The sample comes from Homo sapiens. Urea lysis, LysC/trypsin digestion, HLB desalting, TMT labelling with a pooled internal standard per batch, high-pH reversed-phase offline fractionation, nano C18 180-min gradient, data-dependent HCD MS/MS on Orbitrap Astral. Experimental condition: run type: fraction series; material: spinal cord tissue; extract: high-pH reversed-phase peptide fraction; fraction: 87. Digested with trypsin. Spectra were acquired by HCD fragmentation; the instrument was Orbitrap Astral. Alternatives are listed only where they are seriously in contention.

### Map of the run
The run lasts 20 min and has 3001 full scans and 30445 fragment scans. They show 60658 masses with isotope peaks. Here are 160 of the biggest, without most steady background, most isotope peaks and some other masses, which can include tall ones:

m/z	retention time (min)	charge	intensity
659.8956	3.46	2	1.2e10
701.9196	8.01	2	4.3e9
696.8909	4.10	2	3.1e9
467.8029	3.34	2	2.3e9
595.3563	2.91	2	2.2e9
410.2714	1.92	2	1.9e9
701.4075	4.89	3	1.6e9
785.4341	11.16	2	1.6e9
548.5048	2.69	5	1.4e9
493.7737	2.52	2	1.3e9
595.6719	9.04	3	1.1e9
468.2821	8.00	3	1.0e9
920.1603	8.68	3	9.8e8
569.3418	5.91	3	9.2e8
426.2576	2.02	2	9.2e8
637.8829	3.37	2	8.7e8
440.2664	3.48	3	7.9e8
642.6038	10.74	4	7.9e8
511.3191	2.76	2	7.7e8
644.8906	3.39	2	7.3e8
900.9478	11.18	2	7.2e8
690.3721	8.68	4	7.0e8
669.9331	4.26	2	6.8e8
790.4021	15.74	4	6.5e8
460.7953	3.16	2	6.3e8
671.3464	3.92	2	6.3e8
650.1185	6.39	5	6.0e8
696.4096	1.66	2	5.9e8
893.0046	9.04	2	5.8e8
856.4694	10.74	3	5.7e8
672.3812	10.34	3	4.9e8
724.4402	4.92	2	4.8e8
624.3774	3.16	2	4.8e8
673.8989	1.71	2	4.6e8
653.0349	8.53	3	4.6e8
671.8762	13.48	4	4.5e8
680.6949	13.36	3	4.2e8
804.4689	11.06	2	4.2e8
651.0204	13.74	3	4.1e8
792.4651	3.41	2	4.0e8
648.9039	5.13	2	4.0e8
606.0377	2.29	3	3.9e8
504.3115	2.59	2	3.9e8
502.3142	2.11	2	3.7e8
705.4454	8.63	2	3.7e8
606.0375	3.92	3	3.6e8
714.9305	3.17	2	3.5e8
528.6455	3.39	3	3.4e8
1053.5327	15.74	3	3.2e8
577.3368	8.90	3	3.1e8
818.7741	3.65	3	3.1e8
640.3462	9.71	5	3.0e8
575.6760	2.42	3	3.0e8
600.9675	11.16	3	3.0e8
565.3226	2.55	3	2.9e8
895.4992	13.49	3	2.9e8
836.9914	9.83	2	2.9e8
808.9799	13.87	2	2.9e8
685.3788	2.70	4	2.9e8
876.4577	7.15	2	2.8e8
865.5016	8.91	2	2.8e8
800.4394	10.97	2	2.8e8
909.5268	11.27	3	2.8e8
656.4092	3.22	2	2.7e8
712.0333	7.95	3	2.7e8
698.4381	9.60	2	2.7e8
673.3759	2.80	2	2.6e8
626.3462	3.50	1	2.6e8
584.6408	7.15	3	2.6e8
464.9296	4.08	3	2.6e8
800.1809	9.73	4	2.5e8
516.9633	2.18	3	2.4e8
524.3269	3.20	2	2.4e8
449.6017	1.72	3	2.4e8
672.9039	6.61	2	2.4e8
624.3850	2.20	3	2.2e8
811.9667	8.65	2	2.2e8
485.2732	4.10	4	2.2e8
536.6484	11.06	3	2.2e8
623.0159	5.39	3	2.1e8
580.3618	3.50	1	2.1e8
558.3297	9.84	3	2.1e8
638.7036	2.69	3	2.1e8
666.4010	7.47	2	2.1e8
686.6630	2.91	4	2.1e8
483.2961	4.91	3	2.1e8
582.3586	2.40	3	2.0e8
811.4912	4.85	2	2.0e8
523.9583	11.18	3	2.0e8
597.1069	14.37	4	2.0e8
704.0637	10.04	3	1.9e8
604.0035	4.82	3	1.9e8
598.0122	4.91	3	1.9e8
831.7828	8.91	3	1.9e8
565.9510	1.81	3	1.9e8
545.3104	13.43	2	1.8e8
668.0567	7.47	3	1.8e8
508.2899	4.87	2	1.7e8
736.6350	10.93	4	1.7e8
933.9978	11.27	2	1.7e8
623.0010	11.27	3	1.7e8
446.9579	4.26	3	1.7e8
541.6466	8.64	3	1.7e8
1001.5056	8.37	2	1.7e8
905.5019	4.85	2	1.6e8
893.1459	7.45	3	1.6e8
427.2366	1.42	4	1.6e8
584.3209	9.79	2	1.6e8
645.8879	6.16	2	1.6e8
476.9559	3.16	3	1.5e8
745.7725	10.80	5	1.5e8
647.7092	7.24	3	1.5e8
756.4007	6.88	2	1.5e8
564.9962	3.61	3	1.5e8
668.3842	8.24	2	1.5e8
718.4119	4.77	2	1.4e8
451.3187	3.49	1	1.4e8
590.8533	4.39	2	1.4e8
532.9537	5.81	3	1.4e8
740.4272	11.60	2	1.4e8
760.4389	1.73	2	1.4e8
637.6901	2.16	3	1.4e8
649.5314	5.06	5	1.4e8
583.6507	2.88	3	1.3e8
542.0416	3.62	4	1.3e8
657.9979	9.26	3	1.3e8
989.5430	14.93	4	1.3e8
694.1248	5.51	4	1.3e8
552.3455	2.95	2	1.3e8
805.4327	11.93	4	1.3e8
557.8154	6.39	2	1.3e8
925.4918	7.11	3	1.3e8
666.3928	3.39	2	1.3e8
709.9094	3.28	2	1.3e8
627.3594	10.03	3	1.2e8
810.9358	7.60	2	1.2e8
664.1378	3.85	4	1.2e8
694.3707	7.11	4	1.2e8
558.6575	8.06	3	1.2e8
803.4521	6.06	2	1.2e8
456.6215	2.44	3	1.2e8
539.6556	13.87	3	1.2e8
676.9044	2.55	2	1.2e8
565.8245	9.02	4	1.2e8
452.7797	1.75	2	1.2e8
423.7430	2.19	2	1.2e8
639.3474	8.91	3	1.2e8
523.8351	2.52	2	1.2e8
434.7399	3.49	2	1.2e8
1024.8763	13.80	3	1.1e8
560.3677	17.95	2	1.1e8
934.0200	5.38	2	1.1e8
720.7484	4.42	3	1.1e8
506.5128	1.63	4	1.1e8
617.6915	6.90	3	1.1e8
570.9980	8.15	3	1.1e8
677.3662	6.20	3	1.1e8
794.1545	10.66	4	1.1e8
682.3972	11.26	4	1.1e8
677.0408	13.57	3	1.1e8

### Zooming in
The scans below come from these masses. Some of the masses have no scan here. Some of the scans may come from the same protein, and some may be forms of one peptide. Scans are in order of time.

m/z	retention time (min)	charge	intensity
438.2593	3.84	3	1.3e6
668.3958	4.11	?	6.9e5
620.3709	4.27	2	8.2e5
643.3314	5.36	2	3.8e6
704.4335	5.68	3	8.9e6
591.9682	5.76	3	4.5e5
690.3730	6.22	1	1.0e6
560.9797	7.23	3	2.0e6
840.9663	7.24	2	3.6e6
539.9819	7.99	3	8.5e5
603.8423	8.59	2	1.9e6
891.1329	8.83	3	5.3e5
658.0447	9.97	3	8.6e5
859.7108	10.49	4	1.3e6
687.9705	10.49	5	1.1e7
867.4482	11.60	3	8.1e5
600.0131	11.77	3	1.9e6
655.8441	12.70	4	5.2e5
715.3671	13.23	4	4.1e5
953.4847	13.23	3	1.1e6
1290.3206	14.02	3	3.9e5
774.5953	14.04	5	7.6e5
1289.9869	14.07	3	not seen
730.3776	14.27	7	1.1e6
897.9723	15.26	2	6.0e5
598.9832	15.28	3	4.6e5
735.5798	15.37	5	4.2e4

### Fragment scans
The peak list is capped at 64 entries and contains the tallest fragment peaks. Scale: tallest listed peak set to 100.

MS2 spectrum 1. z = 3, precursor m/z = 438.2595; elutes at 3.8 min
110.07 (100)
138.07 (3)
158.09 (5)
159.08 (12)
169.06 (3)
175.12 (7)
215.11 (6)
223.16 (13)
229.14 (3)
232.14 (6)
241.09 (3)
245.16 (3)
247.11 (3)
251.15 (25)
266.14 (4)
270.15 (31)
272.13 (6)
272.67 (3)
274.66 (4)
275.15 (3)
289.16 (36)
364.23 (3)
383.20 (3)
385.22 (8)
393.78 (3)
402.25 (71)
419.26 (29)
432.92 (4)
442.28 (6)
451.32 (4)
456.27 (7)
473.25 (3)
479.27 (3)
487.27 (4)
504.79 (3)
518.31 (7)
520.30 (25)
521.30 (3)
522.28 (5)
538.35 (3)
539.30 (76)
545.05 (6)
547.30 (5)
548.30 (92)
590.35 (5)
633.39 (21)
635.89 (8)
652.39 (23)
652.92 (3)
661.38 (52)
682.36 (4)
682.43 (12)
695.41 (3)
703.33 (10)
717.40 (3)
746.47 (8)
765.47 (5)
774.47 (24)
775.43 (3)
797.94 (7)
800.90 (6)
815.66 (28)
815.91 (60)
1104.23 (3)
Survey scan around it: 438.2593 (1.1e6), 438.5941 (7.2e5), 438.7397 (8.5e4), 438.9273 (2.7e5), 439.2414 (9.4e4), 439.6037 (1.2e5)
Matched peaks:
110.07: immonium H
158.09: y(1)-NH3
175.12: y(1)
215.11: y(2)-NH3
223.16: int(LH-CO)
232.14: y(2)
251.15: int(LH)
270.15: y(5)^2
272.13: y(3)-NH3
289.16: y(3)
364.23: int(LLH)
385.22: y(4)-NH3
402.25: y(4)
419.26: b(1)
456.27: b(5)^2
520.30: a(2)
522.28: y(5)-NH3
539.30: y(5)
548.30: b(2)
633.39: a(3)
652.39: y(6)
661.38: b(3)
746.47: a(4)
765.47: y(7)
774.47: b(4)
Top candidate: (tmtpro)-NELLHLGGR [99%]
Protein: Superkiller complex protein 3 (SKIC3, Q6PGP7)

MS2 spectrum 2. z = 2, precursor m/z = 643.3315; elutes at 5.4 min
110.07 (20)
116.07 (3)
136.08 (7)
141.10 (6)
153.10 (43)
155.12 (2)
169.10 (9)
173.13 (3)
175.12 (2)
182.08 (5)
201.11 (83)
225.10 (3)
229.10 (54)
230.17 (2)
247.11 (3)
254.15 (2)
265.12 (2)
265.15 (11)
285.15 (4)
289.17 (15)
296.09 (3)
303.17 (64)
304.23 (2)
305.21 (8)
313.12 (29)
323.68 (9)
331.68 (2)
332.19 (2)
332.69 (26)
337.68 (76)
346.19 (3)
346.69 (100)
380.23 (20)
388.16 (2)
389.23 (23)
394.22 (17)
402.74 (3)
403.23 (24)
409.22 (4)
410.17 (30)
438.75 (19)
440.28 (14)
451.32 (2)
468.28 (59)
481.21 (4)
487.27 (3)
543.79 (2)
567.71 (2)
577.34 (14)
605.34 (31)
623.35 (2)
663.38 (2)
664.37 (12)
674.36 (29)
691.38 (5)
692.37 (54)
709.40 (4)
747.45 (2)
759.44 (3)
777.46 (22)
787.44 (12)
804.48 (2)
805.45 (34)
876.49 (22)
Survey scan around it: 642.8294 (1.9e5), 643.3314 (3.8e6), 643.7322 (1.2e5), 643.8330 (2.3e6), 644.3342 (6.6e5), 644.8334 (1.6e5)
Matched peaks:
110.07: immonium H
136.08: immonium Y
141.10: int(AP-CO)
169.10: int(AP)
182.08: y(1)
201.11: int(PM-CO)
225.10: int(HS)
229.10: int(PM)
305.21: tag ion
313.12: y(2)
394.22: b(4)-H2O^2
403.23: b(4)^2
409.22: int(HSLA)
410.17: y(3)
438.75: b(5)^2
440.28: a(1)
468.28: b(1)
481.21: y(4)
487.27: b(6)^2
543.79: b(7)-H2O^2
577.34: a(2)
605.34: b(2)
664.37: a(3)
674.36: b(3)-H2O
692.37: b(3)
777.46: a(4)
787.44: b(4)-H2O
805.45: b(4)
876.49: b(5)
Top candidate: (tmtpro)-YHSLAPMY [99%]
Protein: Ras-related protein Rab-5C (RAB5C, P51148) (or a close relative)

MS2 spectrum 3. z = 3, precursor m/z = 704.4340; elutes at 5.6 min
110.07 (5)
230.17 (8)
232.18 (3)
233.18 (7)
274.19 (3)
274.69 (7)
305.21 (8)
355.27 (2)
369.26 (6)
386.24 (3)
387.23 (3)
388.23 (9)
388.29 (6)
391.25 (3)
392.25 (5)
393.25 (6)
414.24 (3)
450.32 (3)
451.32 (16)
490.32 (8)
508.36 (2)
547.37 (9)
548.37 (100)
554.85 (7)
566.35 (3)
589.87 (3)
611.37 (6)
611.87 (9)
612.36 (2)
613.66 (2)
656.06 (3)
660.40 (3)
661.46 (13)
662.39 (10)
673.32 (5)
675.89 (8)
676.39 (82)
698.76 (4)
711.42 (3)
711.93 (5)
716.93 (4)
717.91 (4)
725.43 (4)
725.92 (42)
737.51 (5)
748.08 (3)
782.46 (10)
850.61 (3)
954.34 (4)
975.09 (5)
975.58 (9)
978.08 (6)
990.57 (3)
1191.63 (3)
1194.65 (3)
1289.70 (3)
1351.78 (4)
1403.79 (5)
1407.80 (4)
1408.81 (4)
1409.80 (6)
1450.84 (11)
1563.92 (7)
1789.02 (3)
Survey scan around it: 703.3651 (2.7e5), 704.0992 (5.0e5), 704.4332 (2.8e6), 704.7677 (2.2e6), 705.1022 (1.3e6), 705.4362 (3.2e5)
Matched peaks:
274.69: y(2)^2
305.21: tag ion
369.26: b(1)^2
451.32: y(1)
490.32: b(3)^2
548.37: y(2)
554.85: b(4)^2
611.87: b(5)^2
661.46: y(3)
676.39: b(6)^2
698.76: precursor-NH3^3
716.93: b(7)-H2O^2
725.92: b(7)^2
737.51: b(1)
782.46: b(8)^2
850.61: b(2)
1351.78: b(6)
1450.84: b(7)
1563.92: b(8)
Top candidate: (tmtpro)-K(tmtpro)LEENEVIPK(tmtpro) [99%]
Protein: Syndecan-4 (SDC4, P31431)

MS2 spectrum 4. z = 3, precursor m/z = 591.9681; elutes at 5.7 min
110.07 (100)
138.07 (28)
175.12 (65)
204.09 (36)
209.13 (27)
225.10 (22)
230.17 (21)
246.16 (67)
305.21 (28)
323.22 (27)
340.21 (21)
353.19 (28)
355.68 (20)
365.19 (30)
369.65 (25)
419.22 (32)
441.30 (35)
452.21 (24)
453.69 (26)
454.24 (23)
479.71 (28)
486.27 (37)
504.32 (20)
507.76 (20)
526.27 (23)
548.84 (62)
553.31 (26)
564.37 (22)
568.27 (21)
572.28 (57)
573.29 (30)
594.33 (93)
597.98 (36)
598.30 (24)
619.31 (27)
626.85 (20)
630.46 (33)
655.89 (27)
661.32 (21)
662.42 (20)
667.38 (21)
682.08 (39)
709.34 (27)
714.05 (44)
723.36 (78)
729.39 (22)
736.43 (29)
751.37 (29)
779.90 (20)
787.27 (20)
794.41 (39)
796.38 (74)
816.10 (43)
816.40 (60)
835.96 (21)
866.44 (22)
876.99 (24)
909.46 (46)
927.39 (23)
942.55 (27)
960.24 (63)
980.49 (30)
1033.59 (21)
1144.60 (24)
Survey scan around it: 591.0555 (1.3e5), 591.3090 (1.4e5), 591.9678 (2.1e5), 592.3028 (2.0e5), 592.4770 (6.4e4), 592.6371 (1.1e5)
Matched peaks:
110.07: immonium H
175.12: y(1)
305.21: tag ion
526.27: y(9)^2
572.28: y(4)
594.33: b(3)
661.32: y(12)-NH3^2
709.34: y(5)
723.36: b(4)
794.41: b(5)
796.38: y(6)
909.46: y(7)
980.49: y(8)
Top candidate: (tmtpro)-MSAEAALSHSYFR [99%]
Protein: Cyclin-dependent kinase 18 (CDK18, Q07002)

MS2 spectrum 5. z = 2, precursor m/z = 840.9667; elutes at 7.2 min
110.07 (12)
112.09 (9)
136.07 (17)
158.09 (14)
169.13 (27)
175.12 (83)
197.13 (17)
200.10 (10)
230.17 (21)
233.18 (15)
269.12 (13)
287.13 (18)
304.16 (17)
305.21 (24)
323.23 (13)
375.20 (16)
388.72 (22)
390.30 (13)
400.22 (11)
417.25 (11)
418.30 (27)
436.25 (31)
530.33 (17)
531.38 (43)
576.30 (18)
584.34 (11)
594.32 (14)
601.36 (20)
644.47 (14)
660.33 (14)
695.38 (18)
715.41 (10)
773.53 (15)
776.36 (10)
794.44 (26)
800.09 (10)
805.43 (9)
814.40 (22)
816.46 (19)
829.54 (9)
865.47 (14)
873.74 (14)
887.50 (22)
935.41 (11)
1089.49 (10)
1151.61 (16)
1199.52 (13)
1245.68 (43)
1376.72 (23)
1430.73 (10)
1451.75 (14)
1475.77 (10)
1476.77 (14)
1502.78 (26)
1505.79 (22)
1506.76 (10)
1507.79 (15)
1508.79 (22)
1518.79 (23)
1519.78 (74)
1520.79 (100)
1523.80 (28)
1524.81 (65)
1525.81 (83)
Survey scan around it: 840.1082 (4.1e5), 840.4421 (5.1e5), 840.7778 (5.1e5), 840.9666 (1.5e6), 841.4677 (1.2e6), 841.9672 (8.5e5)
Matched peaks:
112.09: immonium R-NH3
158.09: y(1)-NH3
175.12: y(1)
287.13: y(2)-NH3
304.16: y(2)
305.21: tag ion
400.22: y(3)-NH3
417.25: y(3)
436.25: b(1)
530.33: y(4)
576.30: b(3)-H2O
584.34: y(5)-NH3
594.32: b(3)
601.36: y(5)
695.38: b(4)
715.41: y(6)
794.44: b(5)
816.46: y(7)
865.47: b(6)
887.50: y(8)
1151.61: b(9)
1245.68: y(12)
Top candidate: (tmtpro)-MGTTVATNALLER [99%]
Protein: 5-oxoprolinase (OPLAH, O14841)

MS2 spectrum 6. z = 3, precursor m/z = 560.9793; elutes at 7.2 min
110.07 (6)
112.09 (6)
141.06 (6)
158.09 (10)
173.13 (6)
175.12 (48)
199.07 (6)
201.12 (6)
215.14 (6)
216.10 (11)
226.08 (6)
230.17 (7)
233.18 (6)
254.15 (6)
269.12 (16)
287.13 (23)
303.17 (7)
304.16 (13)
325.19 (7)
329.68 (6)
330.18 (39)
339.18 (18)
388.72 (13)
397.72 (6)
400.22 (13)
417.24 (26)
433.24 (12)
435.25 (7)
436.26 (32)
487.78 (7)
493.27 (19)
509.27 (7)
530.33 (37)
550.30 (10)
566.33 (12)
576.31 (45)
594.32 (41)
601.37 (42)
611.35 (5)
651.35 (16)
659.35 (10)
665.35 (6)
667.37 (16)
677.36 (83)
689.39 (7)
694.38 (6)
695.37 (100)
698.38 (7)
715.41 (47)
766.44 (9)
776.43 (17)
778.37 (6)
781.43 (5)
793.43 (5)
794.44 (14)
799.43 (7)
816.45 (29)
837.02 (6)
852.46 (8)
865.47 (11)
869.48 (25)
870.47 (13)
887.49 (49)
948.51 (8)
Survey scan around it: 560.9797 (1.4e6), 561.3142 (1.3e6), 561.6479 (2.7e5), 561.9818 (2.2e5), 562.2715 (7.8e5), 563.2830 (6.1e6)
The same neutral mass as scan 5, in a different charge state and at about the same time. Shared peaks include scan 5's y(1), y(2), y(3), y(4), y(5), y(6), y(7) and y(8).
Matched peaks:
112.09: immonium R-NH3
158.09: y(1)-NH3
173.13: int(TV-CO)
175.12: y(1)
201.12: int(TV)
216.10: int(TN)
287.13: y(2)-NH3
304.16: y(2)
400.22: y(3)-NH3
417.24: y(3)
435.25: y(8)-H2O^2
436.26: b(1)
493.27: b(2)
530.33: y(4)
566.33: a(3)
576.31: b(3)-H2O
594.32: b(3)
601.37: y(5)
667.37: a(4)
677.36: b(4)-H2O
695.37: b(4)
698.38: y(6)-NH3
715.41: y(6)
766.44: a(5)
776.43: b(5)-H2O
794.44: b(5)
799.43: y(7)-NH3
816.45: y(7)
865.47: b(6)
869.48: y(8)-H2O
870.47: y(8)-NH3
887.49: y(8)
948.51: b(7)-H2O
Top candidate: (tmtpro)-MGTTVATNALLER [99%]
Protein: 5-oxoprolinase (OPLAH, O14841)

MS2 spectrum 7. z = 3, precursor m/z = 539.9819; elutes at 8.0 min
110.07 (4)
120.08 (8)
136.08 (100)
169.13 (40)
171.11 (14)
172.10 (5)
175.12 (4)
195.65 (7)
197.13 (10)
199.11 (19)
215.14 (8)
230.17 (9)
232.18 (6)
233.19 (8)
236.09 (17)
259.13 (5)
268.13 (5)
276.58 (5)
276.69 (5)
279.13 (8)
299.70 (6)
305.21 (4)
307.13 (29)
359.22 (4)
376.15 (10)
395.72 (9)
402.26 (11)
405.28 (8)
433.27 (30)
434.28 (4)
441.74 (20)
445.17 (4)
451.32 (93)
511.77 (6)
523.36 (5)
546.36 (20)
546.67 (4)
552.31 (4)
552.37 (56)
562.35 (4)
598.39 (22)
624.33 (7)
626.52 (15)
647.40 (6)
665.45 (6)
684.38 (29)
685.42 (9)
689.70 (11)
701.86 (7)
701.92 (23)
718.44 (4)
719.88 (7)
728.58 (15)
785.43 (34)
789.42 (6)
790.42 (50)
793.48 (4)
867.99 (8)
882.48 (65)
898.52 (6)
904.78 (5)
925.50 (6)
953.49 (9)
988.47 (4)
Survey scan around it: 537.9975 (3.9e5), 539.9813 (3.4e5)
Matched peaks:
136.08: immonium Y
276.69: y(2)^2
305.21: tag ion
405.28: a(1)
433.27: b(1)
451.32: y(1)
546.36: b(2)
552.37: y(2)
647.40: a(3)
665.45: y(3)
790.42: b(4)
953.49: b(5)
Top candidate: (tmtpro)-QLEDYLTK(tmtpro) [99%]
Protein: Phospholipase D1 (PLD1, Q13393)

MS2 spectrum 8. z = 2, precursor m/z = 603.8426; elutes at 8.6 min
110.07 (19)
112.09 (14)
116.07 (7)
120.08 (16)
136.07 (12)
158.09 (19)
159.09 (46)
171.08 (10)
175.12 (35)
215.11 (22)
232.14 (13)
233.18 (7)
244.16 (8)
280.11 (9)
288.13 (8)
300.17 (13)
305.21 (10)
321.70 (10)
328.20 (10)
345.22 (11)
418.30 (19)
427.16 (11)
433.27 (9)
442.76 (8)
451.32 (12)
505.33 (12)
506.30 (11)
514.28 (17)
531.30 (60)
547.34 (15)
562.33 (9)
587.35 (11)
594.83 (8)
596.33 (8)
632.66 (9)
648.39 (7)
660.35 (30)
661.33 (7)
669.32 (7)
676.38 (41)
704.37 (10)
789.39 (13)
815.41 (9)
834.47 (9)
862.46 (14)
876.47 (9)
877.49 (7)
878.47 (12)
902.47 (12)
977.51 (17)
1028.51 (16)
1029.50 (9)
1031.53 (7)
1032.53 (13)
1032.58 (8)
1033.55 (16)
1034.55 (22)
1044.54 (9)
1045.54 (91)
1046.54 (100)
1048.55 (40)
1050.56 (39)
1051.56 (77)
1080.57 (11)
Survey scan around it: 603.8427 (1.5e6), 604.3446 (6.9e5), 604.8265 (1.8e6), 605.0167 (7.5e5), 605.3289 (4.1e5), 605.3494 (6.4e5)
Matched peaks:
112.09: immonium R-NH3
158.09: y(1)-NH3
159.09: immonium W
175.12: y(1)
215.11: y(2)-NH3
232.14: y(2)
305.21: tag ion
328.20: y(3)-NH3
345.22: y(3)
418.30: b(1)
514.28: y(4)-NH3
531.30: y(4)
547.34: b(2)
594.83: precursor-H2O^2
648.39: a(3)
660.35: y(5)
676.38: b(3)
789.39: y(6)
862.46: b(4)
Top candidate: (tmtpro)-LEEWLGR [50%]; else (tmtpro)-IEEWIGR [50%]
The I/L forms fit the peaks equally well.
Protein: Methionine--tRNA ligase, cytoplasmic (MARS1, P56192) (or a close relative)

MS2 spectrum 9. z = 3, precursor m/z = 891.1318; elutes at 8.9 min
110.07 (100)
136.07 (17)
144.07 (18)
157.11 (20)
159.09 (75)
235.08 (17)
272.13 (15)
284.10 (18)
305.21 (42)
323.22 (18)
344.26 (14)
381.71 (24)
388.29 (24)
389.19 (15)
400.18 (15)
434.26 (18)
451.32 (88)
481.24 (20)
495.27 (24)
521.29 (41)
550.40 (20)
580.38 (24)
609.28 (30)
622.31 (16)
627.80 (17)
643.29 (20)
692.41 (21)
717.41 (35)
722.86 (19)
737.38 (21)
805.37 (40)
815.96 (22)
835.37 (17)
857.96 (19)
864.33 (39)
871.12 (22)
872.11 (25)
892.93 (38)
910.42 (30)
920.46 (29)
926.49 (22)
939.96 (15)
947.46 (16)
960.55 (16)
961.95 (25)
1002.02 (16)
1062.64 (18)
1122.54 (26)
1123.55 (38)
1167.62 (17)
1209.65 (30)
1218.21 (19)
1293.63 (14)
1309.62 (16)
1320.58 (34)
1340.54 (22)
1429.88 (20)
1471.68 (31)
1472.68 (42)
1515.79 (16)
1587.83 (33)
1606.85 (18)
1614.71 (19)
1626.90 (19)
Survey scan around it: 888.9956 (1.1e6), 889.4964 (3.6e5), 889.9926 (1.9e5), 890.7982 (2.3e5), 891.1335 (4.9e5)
Matched peaks:
110.07: immonium H
136.07: immonium Y
159.09: immonium W
305.21: tag ion
400.18: int(AEAQ)
434.26: b(1)
451.32: y(1)
521.29: b(2)
717.41: b(4)
1062.64: y(7)
1122.54: b(8)
1471.68: b(10)
1472.68: b(10)+i
Top candidate: (tmtpro)-ESPVC(cam)TSGWYHLAEAQVK(tmtpro) isolated at M+1 [65%]; else other [35%]
Protein: Superkiller complex protein 3 (SKIC3, Q6PGP7), if the peptide is right

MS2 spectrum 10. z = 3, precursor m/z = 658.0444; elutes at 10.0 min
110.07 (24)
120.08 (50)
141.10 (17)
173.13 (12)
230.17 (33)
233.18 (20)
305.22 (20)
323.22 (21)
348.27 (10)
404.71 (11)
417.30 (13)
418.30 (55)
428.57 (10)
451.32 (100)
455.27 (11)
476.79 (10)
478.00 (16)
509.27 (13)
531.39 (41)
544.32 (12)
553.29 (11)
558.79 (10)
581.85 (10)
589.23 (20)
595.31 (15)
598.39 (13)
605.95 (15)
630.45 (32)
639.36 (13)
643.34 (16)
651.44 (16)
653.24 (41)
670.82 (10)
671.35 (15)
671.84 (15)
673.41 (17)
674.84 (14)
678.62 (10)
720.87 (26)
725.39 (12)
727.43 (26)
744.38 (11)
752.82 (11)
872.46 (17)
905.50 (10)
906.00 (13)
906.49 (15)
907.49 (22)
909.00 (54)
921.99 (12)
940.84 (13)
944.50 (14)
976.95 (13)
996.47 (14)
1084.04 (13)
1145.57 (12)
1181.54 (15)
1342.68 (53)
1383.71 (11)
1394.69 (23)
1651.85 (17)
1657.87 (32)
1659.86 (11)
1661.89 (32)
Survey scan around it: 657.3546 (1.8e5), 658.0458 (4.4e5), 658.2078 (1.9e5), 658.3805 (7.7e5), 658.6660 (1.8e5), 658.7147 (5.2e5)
Matched peaks:
305.22: tag ion
418.30: b(1)
451.32: y(1)
531.39: b(2)
630.45: b(3)
671.84: y(10)^2
1342.68: y(10)
Top candidate: (tmtpro)-LLVPAAEGEDSLK(tmtpro), carrying a sodium ion in place of a proton (+21.982 Da) at an undetermined site [40%]; else other [60%]
Protein: KH domain-containing RNA-binding protein QKI (QKI, Q96PU8), if the peptide is right

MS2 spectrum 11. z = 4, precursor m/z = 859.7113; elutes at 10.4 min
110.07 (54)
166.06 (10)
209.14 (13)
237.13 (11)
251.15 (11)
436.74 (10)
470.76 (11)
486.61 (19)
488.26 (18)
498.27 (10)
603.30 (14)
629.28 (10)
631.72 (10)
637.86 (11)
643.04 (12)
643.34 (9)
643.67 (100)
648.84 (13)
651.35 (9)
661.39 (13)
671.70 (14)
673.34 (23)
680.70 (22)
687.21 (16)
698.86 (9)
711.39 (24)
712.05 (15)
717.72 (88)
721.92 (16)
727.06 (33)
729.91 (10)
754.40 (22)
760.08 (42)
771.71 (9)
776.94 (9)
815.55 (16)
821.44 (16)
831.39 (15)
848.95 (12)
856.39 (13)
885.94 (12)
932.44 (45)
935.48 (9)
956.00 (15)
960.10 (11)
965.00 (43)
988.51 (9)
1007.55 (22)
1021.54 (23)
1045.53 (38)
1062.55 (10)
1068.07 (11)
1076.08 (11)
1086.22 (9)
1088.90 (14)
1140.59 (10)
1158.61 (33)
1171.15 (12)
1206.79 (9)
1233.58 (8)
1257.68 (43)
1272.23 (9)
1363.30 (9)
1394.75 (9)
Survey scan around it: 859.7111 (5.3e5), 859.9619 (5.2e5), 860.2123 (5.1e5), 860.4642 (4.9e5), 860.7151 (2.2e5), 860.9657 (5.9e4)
Matched peaks:
110.07: immonium H
237.13: int(HV)
251.15: int(HL)
486.61: b(7)^3
488.26: y(4)
603.30: y(5)
643.67: b(11)^3
727.06: b(13)^3
760.08: b(14)^3
776.94: b(8)-H2O^2
831.39: y(7)
932.44: y(8)
956.00: b(11)-H2O^2
965.00: b(11)^2
1021.54: b(12)^2
1045.53: y(9)
1140.59: y(10)-H2O
1158.61: y(10)
1257.68: y(11)
1394.75: y(12)
Top candidate: (tmtpro)-GK(tmtpro)PNWEHLNEDLHVLITVEDAQNR [90%]
Protein: KH domain-containing RNA-binding protein QKI (QKI, Q96PU8)

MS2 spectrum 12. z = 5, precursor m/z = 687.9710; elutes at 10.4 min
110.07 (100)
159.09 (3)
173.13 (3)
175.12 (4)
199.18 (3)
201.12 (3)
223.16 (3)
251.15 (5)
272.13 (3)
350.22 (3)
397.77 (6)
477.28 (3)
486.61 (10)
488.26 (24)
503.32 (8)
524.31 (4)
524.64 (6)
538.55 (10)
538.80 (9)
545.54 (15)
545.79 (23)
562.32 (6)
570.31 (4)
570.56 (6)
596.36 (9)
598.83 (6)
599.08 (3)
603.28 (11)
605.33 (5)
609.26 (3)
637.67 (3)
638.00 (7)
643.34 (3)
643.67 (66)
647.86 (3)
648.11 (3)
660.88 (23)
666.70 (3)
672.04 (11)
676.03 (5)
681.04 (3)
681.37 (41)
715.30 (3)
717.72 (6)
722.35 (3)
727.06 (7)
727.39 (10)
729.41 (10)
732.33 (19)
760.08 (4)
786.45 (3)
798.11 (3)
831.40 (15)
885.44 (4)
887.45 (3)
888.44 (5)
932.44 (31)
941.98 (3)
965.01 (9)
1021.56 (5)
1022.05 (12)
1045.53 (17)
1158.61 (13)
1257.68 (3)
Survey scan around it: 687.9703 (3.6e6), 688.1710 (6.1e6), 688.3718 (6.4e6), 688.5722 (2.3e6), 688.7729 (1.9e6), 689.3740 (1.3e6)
Same neutral mass as scan 11, in a different charge state and at about the same time. Recurring here: that scan's b(14)^3, y(4), y(5), y(7), y(8), y(9), y(10) and y(11).
Matched peaks:
110.07: immonium H
159.09: immonium W
173.13: int(TV-CO)
175.12: y(1)
201.12: int(TV)
223.16: int(HL-CO)
251.15: int(HL)
272.13: y(2)-NH3
350.22: int(LHV)
397.77: b(2)^2
486.61: b(7)^3
488.26: y(4)
503.32: b(4)^2
524.31: b(8)^3
524.64: b(8)^3+i
562.32: b(9)^3
596.36: b(5)^2
603.28: y(5)
605.33: b(10)^3
643.67: b(11)^3
660.88: b(6)^2
681.37: b(12)^3
715.30: y(6)-NH3
727.06: b(13)^3
727.39: b(13)^3+i
729.41: b(7)^2
732.33: y(6)
760.08: b(14)^3
831.40: y(7)
932.44: y(8)
965.01: b(11)^2
1045.53: y(9)
1158.61: y(10)
1257.68: y(11)
Top candidate: (tmtpro)-GK(tmtpro)PNWEHLNEDLHVLITVEDAQNR [99%]
Protein: KH domain-containing RNA-binding protein QKI (QKI, Q96PU8)

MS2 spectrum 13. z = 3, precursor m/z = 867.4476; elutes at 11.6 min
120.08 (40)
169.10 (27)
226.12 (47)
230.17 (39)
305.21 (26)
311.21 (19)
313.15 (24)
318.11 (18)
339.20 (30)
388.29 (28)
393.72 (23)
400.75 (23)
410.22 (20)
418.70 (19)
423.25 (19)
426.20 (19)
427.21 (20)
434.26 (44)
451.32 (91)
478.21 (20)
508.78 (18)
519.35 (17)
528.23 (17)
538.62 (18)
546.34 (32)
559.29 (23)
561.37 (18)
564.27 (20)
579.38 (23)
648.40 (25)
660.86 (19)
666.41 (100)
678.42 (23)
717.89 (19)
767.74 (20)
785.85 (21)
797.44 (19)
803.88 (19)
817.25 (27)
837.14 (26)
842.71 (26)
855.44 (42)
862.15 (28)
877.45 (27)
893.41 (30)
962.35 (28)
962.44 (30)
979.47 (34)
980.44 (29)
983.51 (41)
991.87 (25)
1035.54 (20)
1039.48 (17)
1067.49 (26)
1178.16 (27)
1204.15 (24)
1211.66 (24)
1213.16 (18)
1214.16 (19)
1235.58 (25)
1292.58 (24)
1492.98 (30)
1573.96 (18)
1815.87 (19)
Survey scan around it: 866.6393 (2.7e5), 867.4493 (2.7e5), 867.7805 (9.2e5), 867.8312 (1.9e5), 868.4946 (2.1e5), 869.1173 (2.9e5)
Matched peaks:
226.12: int(PAG)
305.21: tag ion
313.15: int(SPAG)
318.11: int(DAM)
339.20: int(PAGI)
434.26: b(1)
451.32: y(1)
561.37: y(2)-H2O
579.38: y(2)
648.40: y(3)-H2O
666.41: y(3)
797.44: y(4)
893.41: b(5)
962.44: b(6)-H2O
980.44: b(6)
983.51: y(6)
1039.48: a(7)
1067.49: b(7)
1235.58: b(9)
1292.58: b(10)
Top candidate: (tmtpro)-EANNC(cam)SSPAGILVDAMSQK(tmtpro) [99%]
Protein: Signal transducer and activator of transcription 5A (STAT5A, P42229)

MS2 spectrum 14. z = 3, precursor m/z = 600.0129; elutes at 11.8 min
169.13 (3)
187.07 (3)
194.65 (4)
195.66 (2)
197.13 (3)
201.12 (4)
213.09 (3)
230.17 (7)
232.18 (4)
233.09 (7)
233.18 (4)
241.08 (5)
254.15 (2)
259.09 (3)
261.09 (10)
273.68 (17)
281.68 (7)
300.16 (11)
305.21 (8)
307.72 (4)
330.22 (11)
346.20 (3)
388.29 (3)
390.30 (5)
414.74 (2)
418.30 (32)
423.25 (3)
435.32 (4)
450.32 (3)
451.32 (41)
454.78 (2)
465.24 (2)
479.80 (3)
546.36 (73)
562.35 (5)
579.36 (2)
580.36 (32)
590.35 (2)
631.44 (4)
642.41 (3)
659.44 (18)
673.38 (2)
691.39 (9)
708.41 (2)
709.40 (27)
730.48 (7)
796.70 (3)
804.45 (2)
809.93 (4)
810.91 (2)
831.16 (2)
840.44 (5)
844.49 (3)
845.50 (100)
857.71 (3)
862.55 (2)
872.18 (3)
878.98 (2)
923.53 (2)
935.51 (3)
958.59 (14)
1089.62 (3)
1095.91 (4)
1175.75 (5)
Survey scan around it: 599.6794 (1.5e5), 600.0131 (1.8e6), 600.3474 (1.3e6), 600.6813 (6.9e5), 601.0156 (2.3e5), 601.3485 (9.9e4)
Matched peaks:
187.07: int(AD)
233.09: int(ME-CO)
241.08: int(EE-H2O)
259.09: int(EE)
261.09: int(ME)
281.68: y(2)-H2O^2
300.16: int(IAD)
305.21: tag ion
346.20: y(3)-H2O^2
390.30: a(1)
418.30: b(1)
451.32: y(1)
546.36: b(2)
562.35: y(2)-H2O
580.36: y(2)
631.44: a(3)
642.41: b(3)-NH3
659.44: b(3)
691.39: y(3)-H2O
709.40: y(3)
730.48: b(4)
840.44: y(4)
845.50: b(5)
935.51: y(5)-H2O
958.59: b(6)
1089.62: b(7)
Top candidate: (tmtpro)-IQIADLMEEK(tmtpro) [99%]
Protein: Pyrin and HIN domain-containing protein 1 (PYHIN1, Q6K0P9) (or a close relative)

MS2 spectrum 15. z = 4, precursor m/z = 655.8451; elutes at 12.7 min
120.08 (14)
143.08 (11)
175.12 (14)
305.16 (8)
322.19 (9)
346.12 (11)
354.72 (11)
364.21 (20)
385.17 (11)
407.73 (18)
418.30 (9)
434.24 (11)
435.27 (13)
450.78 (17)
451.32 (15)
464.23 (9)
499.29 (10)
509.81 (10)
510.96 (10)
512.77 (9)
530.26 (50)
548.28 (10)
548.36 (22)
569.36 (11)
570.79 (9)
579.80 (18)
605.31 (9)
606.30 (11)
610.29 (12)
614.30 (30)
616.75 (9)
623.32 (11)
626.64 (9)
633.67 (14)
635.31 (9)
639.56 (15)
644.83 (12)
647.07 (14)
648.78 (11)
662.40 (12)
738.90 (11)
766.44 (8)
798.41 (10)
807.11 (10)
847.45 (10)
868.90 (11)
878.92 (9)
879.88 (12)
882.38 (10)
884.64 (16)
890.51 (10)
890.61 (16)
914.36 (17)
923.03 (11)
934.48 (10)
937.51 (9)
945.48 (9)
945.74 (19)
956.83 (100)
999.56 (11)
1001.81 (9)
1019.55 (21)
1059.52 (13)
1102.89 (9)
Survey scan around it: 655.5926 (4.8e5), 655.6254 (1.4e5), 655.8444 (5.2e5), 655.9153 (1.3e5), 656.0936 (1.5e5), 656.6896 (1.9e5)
Matched peaks:
120.08: immonium F
175.12: y(1)
305.16: y(2)-NH3
322.19: y(2)
364.21: b(4)^2
407.73: b(5)^2
435.27: y(3)
464.23: b(6)-H2O^2
499.29: b(2)
530.26: b(7)^2
548.36: y(4)
570.79: b(8)-H2O^2
579.80: b(8)^2
614.30: b(9)-H2O^2
623.32: b(9)^2
662.40: y(5)
890.51: y(7)
945.48: b(6)
1019.55: y(8)
1059.52: b(7)
Top candidate: (tmtpro)-GHLDSMNVSLNQEDLNLLFR isolated at M+1 [98%]
Protein: Intermembrane lipid transfer protein VPS13C (VPS13C, Q709C8)

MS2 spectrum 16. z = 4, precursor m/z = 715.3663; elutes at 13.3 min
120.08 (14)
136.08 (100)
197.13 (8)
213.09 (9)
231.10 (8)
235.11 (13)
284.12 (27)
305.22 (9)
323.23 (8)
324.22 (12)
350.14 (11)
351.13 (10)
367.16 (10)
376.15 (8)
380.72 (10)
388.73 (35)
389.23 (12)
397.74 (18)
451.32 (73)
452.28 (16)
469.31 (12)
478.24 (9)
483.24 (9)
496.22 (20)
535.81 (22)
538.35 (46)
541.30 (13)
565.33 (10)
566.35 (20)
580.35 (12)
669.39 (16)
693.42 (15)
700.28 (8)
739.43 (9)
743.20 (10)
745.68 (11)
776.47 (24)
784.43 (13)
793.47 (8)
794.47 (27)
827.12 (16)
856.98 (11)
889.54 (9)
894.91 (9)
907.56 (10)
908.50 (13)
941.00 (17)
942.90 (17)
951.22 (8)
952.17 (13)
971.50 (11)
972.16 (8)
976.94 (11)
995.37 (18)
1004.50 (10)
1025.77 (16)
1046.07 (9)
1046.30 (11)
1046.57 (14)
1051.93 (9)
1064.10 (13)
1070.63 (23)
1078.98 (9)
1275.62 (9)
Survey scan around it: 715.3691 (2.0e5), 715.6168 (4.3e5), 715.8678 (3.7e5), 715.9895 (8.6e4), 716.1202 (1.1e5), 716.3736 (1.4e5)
Matched peaks:
120.08: immonium F
136.08: immonium Y
213.09: int(PD)
231.10: int(TE)
235.11: int(AY)
284.12: int(PDA)
305.22: tag ion
350.14: int(YAD)
376.15: int(YPD)
451.32: y(1)
452.28: b(1)
538.35: y(2)
580.35: b(2)
669.39: y(3)
693.42: b(3)
776.47: b(4)-H2O
784.43: y(4)
794.47: b(4)
889.54: b(5)-H2O
894.91: y(14)^2
907.56: b(5)
1070.63: b(6)
1275.62: y(9)
Top candidate: (tmtpro)-FQLTLYPDATEGEAYADMSK(tmtpro) [99%]
Protein: Intermembrane lipid transfer protein VPS13C (VPS13C, Q709C8)

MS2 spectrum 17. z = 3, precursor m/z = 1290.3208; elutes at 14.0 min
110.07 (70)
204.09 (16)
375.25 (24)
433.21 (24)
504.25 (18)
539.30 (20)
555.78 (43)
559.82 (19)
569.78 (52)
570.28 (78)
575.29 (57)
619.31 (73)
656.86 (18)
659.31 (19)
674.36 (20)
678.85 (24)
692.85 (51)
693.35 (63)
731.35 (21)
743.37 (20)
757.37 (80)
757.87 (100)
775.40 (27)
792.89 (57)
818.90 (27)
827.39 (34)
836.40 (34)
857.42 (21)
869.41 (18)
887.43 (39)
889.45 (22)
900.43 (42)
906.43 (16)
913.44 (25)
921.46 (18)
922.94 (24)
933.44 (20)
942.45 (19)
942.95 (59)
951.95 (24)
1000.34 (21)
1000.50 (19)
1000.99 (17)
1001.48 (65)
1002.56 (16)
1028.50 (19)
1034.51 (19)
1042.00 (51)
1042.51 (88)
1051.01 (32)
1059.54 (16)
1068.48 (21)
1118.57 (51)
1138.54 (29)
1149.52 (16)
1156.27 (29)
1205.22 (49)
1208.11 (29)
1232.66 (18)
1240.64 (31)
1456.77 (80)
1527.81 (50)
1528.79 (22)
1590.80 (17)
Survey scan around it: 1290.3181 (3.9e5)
Matched peaks:
110.07: immonium H
433.21: y(5)
504.25: y(6)
569.78: b(7)^2
570.28: b(7)^2+i
575.29: y(7)
619.31: b(8)^2
674.36: y(8)
692.85: b(9)^2
693.35: b(9)^2+i
757.37: b(10)^2
757.87: b(10)^2+i
775.40: y(9)
792.89: b(11)^2
827.39: b(12)-H2O^2
836.40: b(12)^2
889.45: y(10)
913.44: b(14)-H2O^2
1001.48: b(6)
1042.00: b(17)-H2O^2
1042.51: b(17)-H2O^2+i
1051.01: b(17)^2
1138.54: b(7)
Top candidate: (tmtpro)-YAGEFEHVFEASTAGVTLQAPQLDINTVAAGGGSR isolated at M+1 [90%]
Protein: 5-oxoprolinase (OPLAH, O14841)

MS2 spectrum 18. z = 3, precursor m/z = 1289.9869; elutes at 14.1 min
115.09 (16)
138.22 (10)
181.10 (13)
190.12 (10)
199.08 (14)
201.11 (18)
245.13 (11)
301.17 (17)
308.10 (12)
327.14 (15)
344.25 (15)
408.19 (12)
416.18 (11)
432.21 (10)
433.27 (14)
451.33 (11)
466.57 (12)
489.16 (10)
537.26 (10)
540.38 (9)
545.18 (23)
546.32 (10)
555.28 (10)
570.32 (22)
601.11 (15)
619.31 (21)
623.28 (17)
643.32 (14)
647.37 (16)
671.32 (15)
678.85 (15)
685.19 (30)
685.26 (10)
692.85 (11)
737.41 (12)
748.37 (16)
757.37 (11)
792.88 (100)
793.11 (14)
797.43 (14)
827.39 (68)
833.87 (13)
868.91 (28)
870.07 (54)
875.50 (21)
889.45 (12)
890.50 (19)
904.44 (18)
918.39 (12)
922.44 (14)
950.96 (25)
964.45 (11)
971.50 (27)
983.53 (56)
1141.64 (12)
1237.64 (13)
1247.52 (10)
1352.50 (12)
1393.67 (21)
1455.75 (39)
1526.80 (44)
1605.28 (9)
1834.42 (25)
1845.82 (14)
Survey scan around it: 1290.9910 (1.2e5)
Matched peaks:
245.13: y(2)-NH3
619.31: b(8)^2
692.85: b(9)^2
748.37: b(10)-H2O^2
757.37: b(10)^2
792.88: b(11)^2
827.39: b(12)-H2O^2
889.45: y(10)
922.44: b(14)^2
950.96: b(15)^2
1237.64: b(8)
1455.75: y(15)
1526.80: y(16)
Top candidate: (tmtpro)-YAGEFEHVFEASTAGVTLQAPQLDINTVAAGGGSR [90%]
Protein: 5-oxoprolinase (OPLAH, O14841)

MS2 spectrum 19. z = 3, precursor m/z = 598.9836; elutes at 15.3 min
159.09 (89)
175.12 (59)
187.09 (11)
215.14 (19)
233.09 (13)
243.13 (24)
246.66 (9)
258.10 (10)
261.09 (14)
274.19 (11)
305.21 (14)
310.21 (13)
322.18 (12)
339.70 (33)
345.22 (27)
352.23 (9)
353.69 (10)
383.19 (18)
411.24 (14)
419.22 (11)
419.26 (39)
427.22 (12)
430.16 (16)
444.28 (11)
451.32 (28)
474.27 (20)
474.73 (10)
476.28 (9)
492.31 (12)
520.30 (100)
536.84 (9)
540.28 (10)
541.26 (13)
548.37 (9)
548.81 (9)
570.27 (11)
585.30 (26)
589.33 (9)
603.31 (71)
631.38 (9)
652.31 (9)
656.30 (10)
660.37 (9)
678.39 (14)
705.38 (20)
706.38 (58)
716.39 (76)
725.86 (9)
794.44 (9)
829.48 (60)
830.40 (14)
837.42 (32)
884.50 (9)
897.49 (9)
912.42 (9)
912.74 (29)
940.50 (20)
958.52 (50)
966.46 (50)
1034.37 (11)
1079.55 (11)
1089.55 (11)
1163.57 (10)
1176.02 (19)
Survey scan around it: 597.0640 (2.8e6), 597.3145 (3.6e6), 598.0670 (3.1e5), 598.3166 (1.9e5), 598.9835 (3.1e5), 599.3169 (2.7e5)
Matched peaks:
159.09: immonium W
175.12: y(1)
215.14: int(EL-CO)
233.09: int(ME-CO)
243.13: int(EL)
261.09: int(ME)
274.19: y(2)
305.21: tag ion
345.22: y(3)
419.26: b(1)
474.27: y(4)
492.31: a(2)
520.30: b(2)
585.30: y(5)-H2O
603.31: y(5)
678.39: a(3)
706.38: b(3)
716.39: y(6)
829.48: y(7)
837.42: b(4)
940.50: y(8)-H2O
958.52: y(8)
966.46: b(5)
1079.55: b(6)
1089.55: y(9)
Top candidate: (tmtpro)-NTWMELLEEAVR [99%]
Protein: Rho guanine nucleotide exchange factor 11 (ARHGEF11, O15085)

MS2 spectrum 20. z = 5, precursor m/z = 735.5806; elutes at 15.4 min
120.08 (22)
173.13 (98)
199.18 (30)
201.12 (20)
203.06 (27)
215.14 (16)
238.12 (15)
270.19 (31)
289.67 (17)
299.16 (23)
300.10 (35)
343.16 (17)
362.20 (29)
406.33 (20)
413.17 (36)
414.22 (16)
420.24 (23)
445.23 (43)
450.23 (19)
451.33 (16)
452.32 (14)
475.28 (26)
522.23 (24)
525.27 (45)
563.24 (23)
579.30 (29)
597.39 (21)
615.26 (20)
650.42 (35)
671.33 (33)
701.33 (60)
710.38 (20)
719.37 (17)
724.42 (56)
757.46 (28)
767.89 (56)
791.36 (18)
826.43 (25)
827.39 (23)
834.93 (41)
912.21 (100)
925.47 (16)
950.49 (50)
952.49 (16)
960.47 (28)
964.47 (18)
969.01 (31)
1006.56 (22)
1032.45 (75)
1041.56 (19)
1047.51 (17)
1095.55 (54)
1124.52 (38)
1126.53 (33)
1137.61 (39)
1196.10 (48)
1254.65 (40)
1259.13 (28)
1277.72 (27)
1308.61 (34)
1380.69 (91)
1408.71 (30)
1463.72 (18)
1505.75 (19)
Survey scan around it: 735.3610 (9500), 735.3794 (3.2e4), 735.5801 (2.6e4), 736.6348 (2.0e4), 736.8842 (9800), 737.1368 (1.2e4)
Matched peaks: nothing assigned
Top candidate: no confident match

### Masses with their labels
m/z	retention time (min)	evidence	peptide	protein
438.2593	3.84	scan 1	(tmtpro)-NELLHLGGR	SKIC3
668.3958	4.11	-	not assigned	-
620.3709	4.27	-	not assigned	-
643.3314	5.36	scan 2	(tmtpro)-YHSLAPMY	RAB5C (or a close relative)
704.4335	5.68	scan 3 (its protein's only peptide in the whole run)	(tmtpro)-K(tmtpro)LEENEVIPK(tmtpro)	SDC4 (rests on one peptide)
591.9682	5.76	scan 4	(tmtpro)-MSAEAALSHSYFR	CDK18
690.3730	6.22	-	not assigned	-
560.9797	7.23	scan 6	(tmtpro)-MGTTVATNALLER	OPLAH
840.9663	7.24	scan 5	(tmtpro)-MGTTVATNALLER	OPLAH
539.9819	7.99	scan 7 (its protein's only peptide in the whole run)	(tmtpro)-QLEDYLTK(tmtpro)	PLD1 (rests on one peptide)
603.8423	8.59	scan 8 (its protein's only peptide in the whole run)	(tmtpro)-LEEWLGR (I or L uncertain)	MARS1 (or a close relative) (rests on one peptide)
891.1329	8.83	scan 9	(tmtpro)-ESPVC(cam)TSGWYHLAEAQVK(tmtpro) isolated at M+1 (uncertain)	SKIC3, if the peptide is right
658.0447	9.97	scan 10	(tmtpro)-LLVPAAEGEDSLK(tmtpro) with a sodium ion in place of a proton (+21.982 Da); the site is not settled (only a guess)	QKI, if the peptide is right
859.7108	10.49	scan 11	(tmtpro)-GK(tmtpro)PNWEHLNEDLHVLITVEDAQNR	QKI
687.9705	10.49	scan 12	(tmtpro)-GK(tmtpro)PNWEHLNEDLHVLITVEDAQNR	QKI
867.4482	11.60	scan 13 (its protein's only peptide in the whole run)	(tmtpro)-EANNC(cam)SSPAGILVDAMSQK(tmtpro)	STAT5A (rests on one peptide)
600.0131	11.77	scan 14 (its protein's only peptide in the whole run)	(tmtpro)-IQIADLMEEK(tmtpro)	PYHIN1 (or a close relative) (rests on one peptide)
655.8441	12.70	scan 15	(tmtpro)-GHLDSMNVSLNQEDLNLLFR isolated at M+1	VPS13C
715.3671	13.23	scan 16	(tmtpro)-FQLTLYPDATEGEAYADMSK(tmtpro)	VPS13C
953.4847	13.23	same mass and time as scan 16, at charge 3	(tmtpro)-FQLTLYPDATEGEAYADMSK(tmtpro)	VPS13C
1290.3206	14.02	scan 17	(tmtpro)-YAGEFEHVFEASTAGVTLQAPQLDINTVAAGGGSR isolated at M+1	OPLAH
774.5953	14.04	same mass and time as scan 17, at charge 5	(tmtpro)-YAGEFEHVFEASTAGVTLQAPQLDINTVAAGGGSR isolated at M+1	OPLAH
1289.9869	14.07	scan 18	(tmtpro)-YAGEFEHVFEASTAGVTLQAPQLDINTVAAGGGSR	OPLAH
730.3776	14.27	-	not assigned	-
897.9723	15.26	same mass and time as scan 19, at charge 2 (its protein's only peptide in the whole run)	(tmtpro)-NTWMELLEEAVR	ARHGEF11 (rests on one peptide)
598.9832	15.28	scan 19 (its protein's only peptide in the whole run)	(tmtpro)-NTWMELLEEAVR	ARHGEF11 (rests on one peptide)
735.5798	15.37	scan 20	not assigned	-

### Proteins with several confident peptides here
- Scans 5, 6, 17 and 18: 2 peptides of 5-oxoprolinase (OPLAH, O14841). These scans cover residues 79-91 and 325-359 of its 1288 residues.
- Scans 15 and 16: 2 peptides of Intermembrane lipid transfer protein VPS13C (VPS13C, Q709C8). These scans cover residues 1346-1365 and 1672-1691 of its 3753 residues.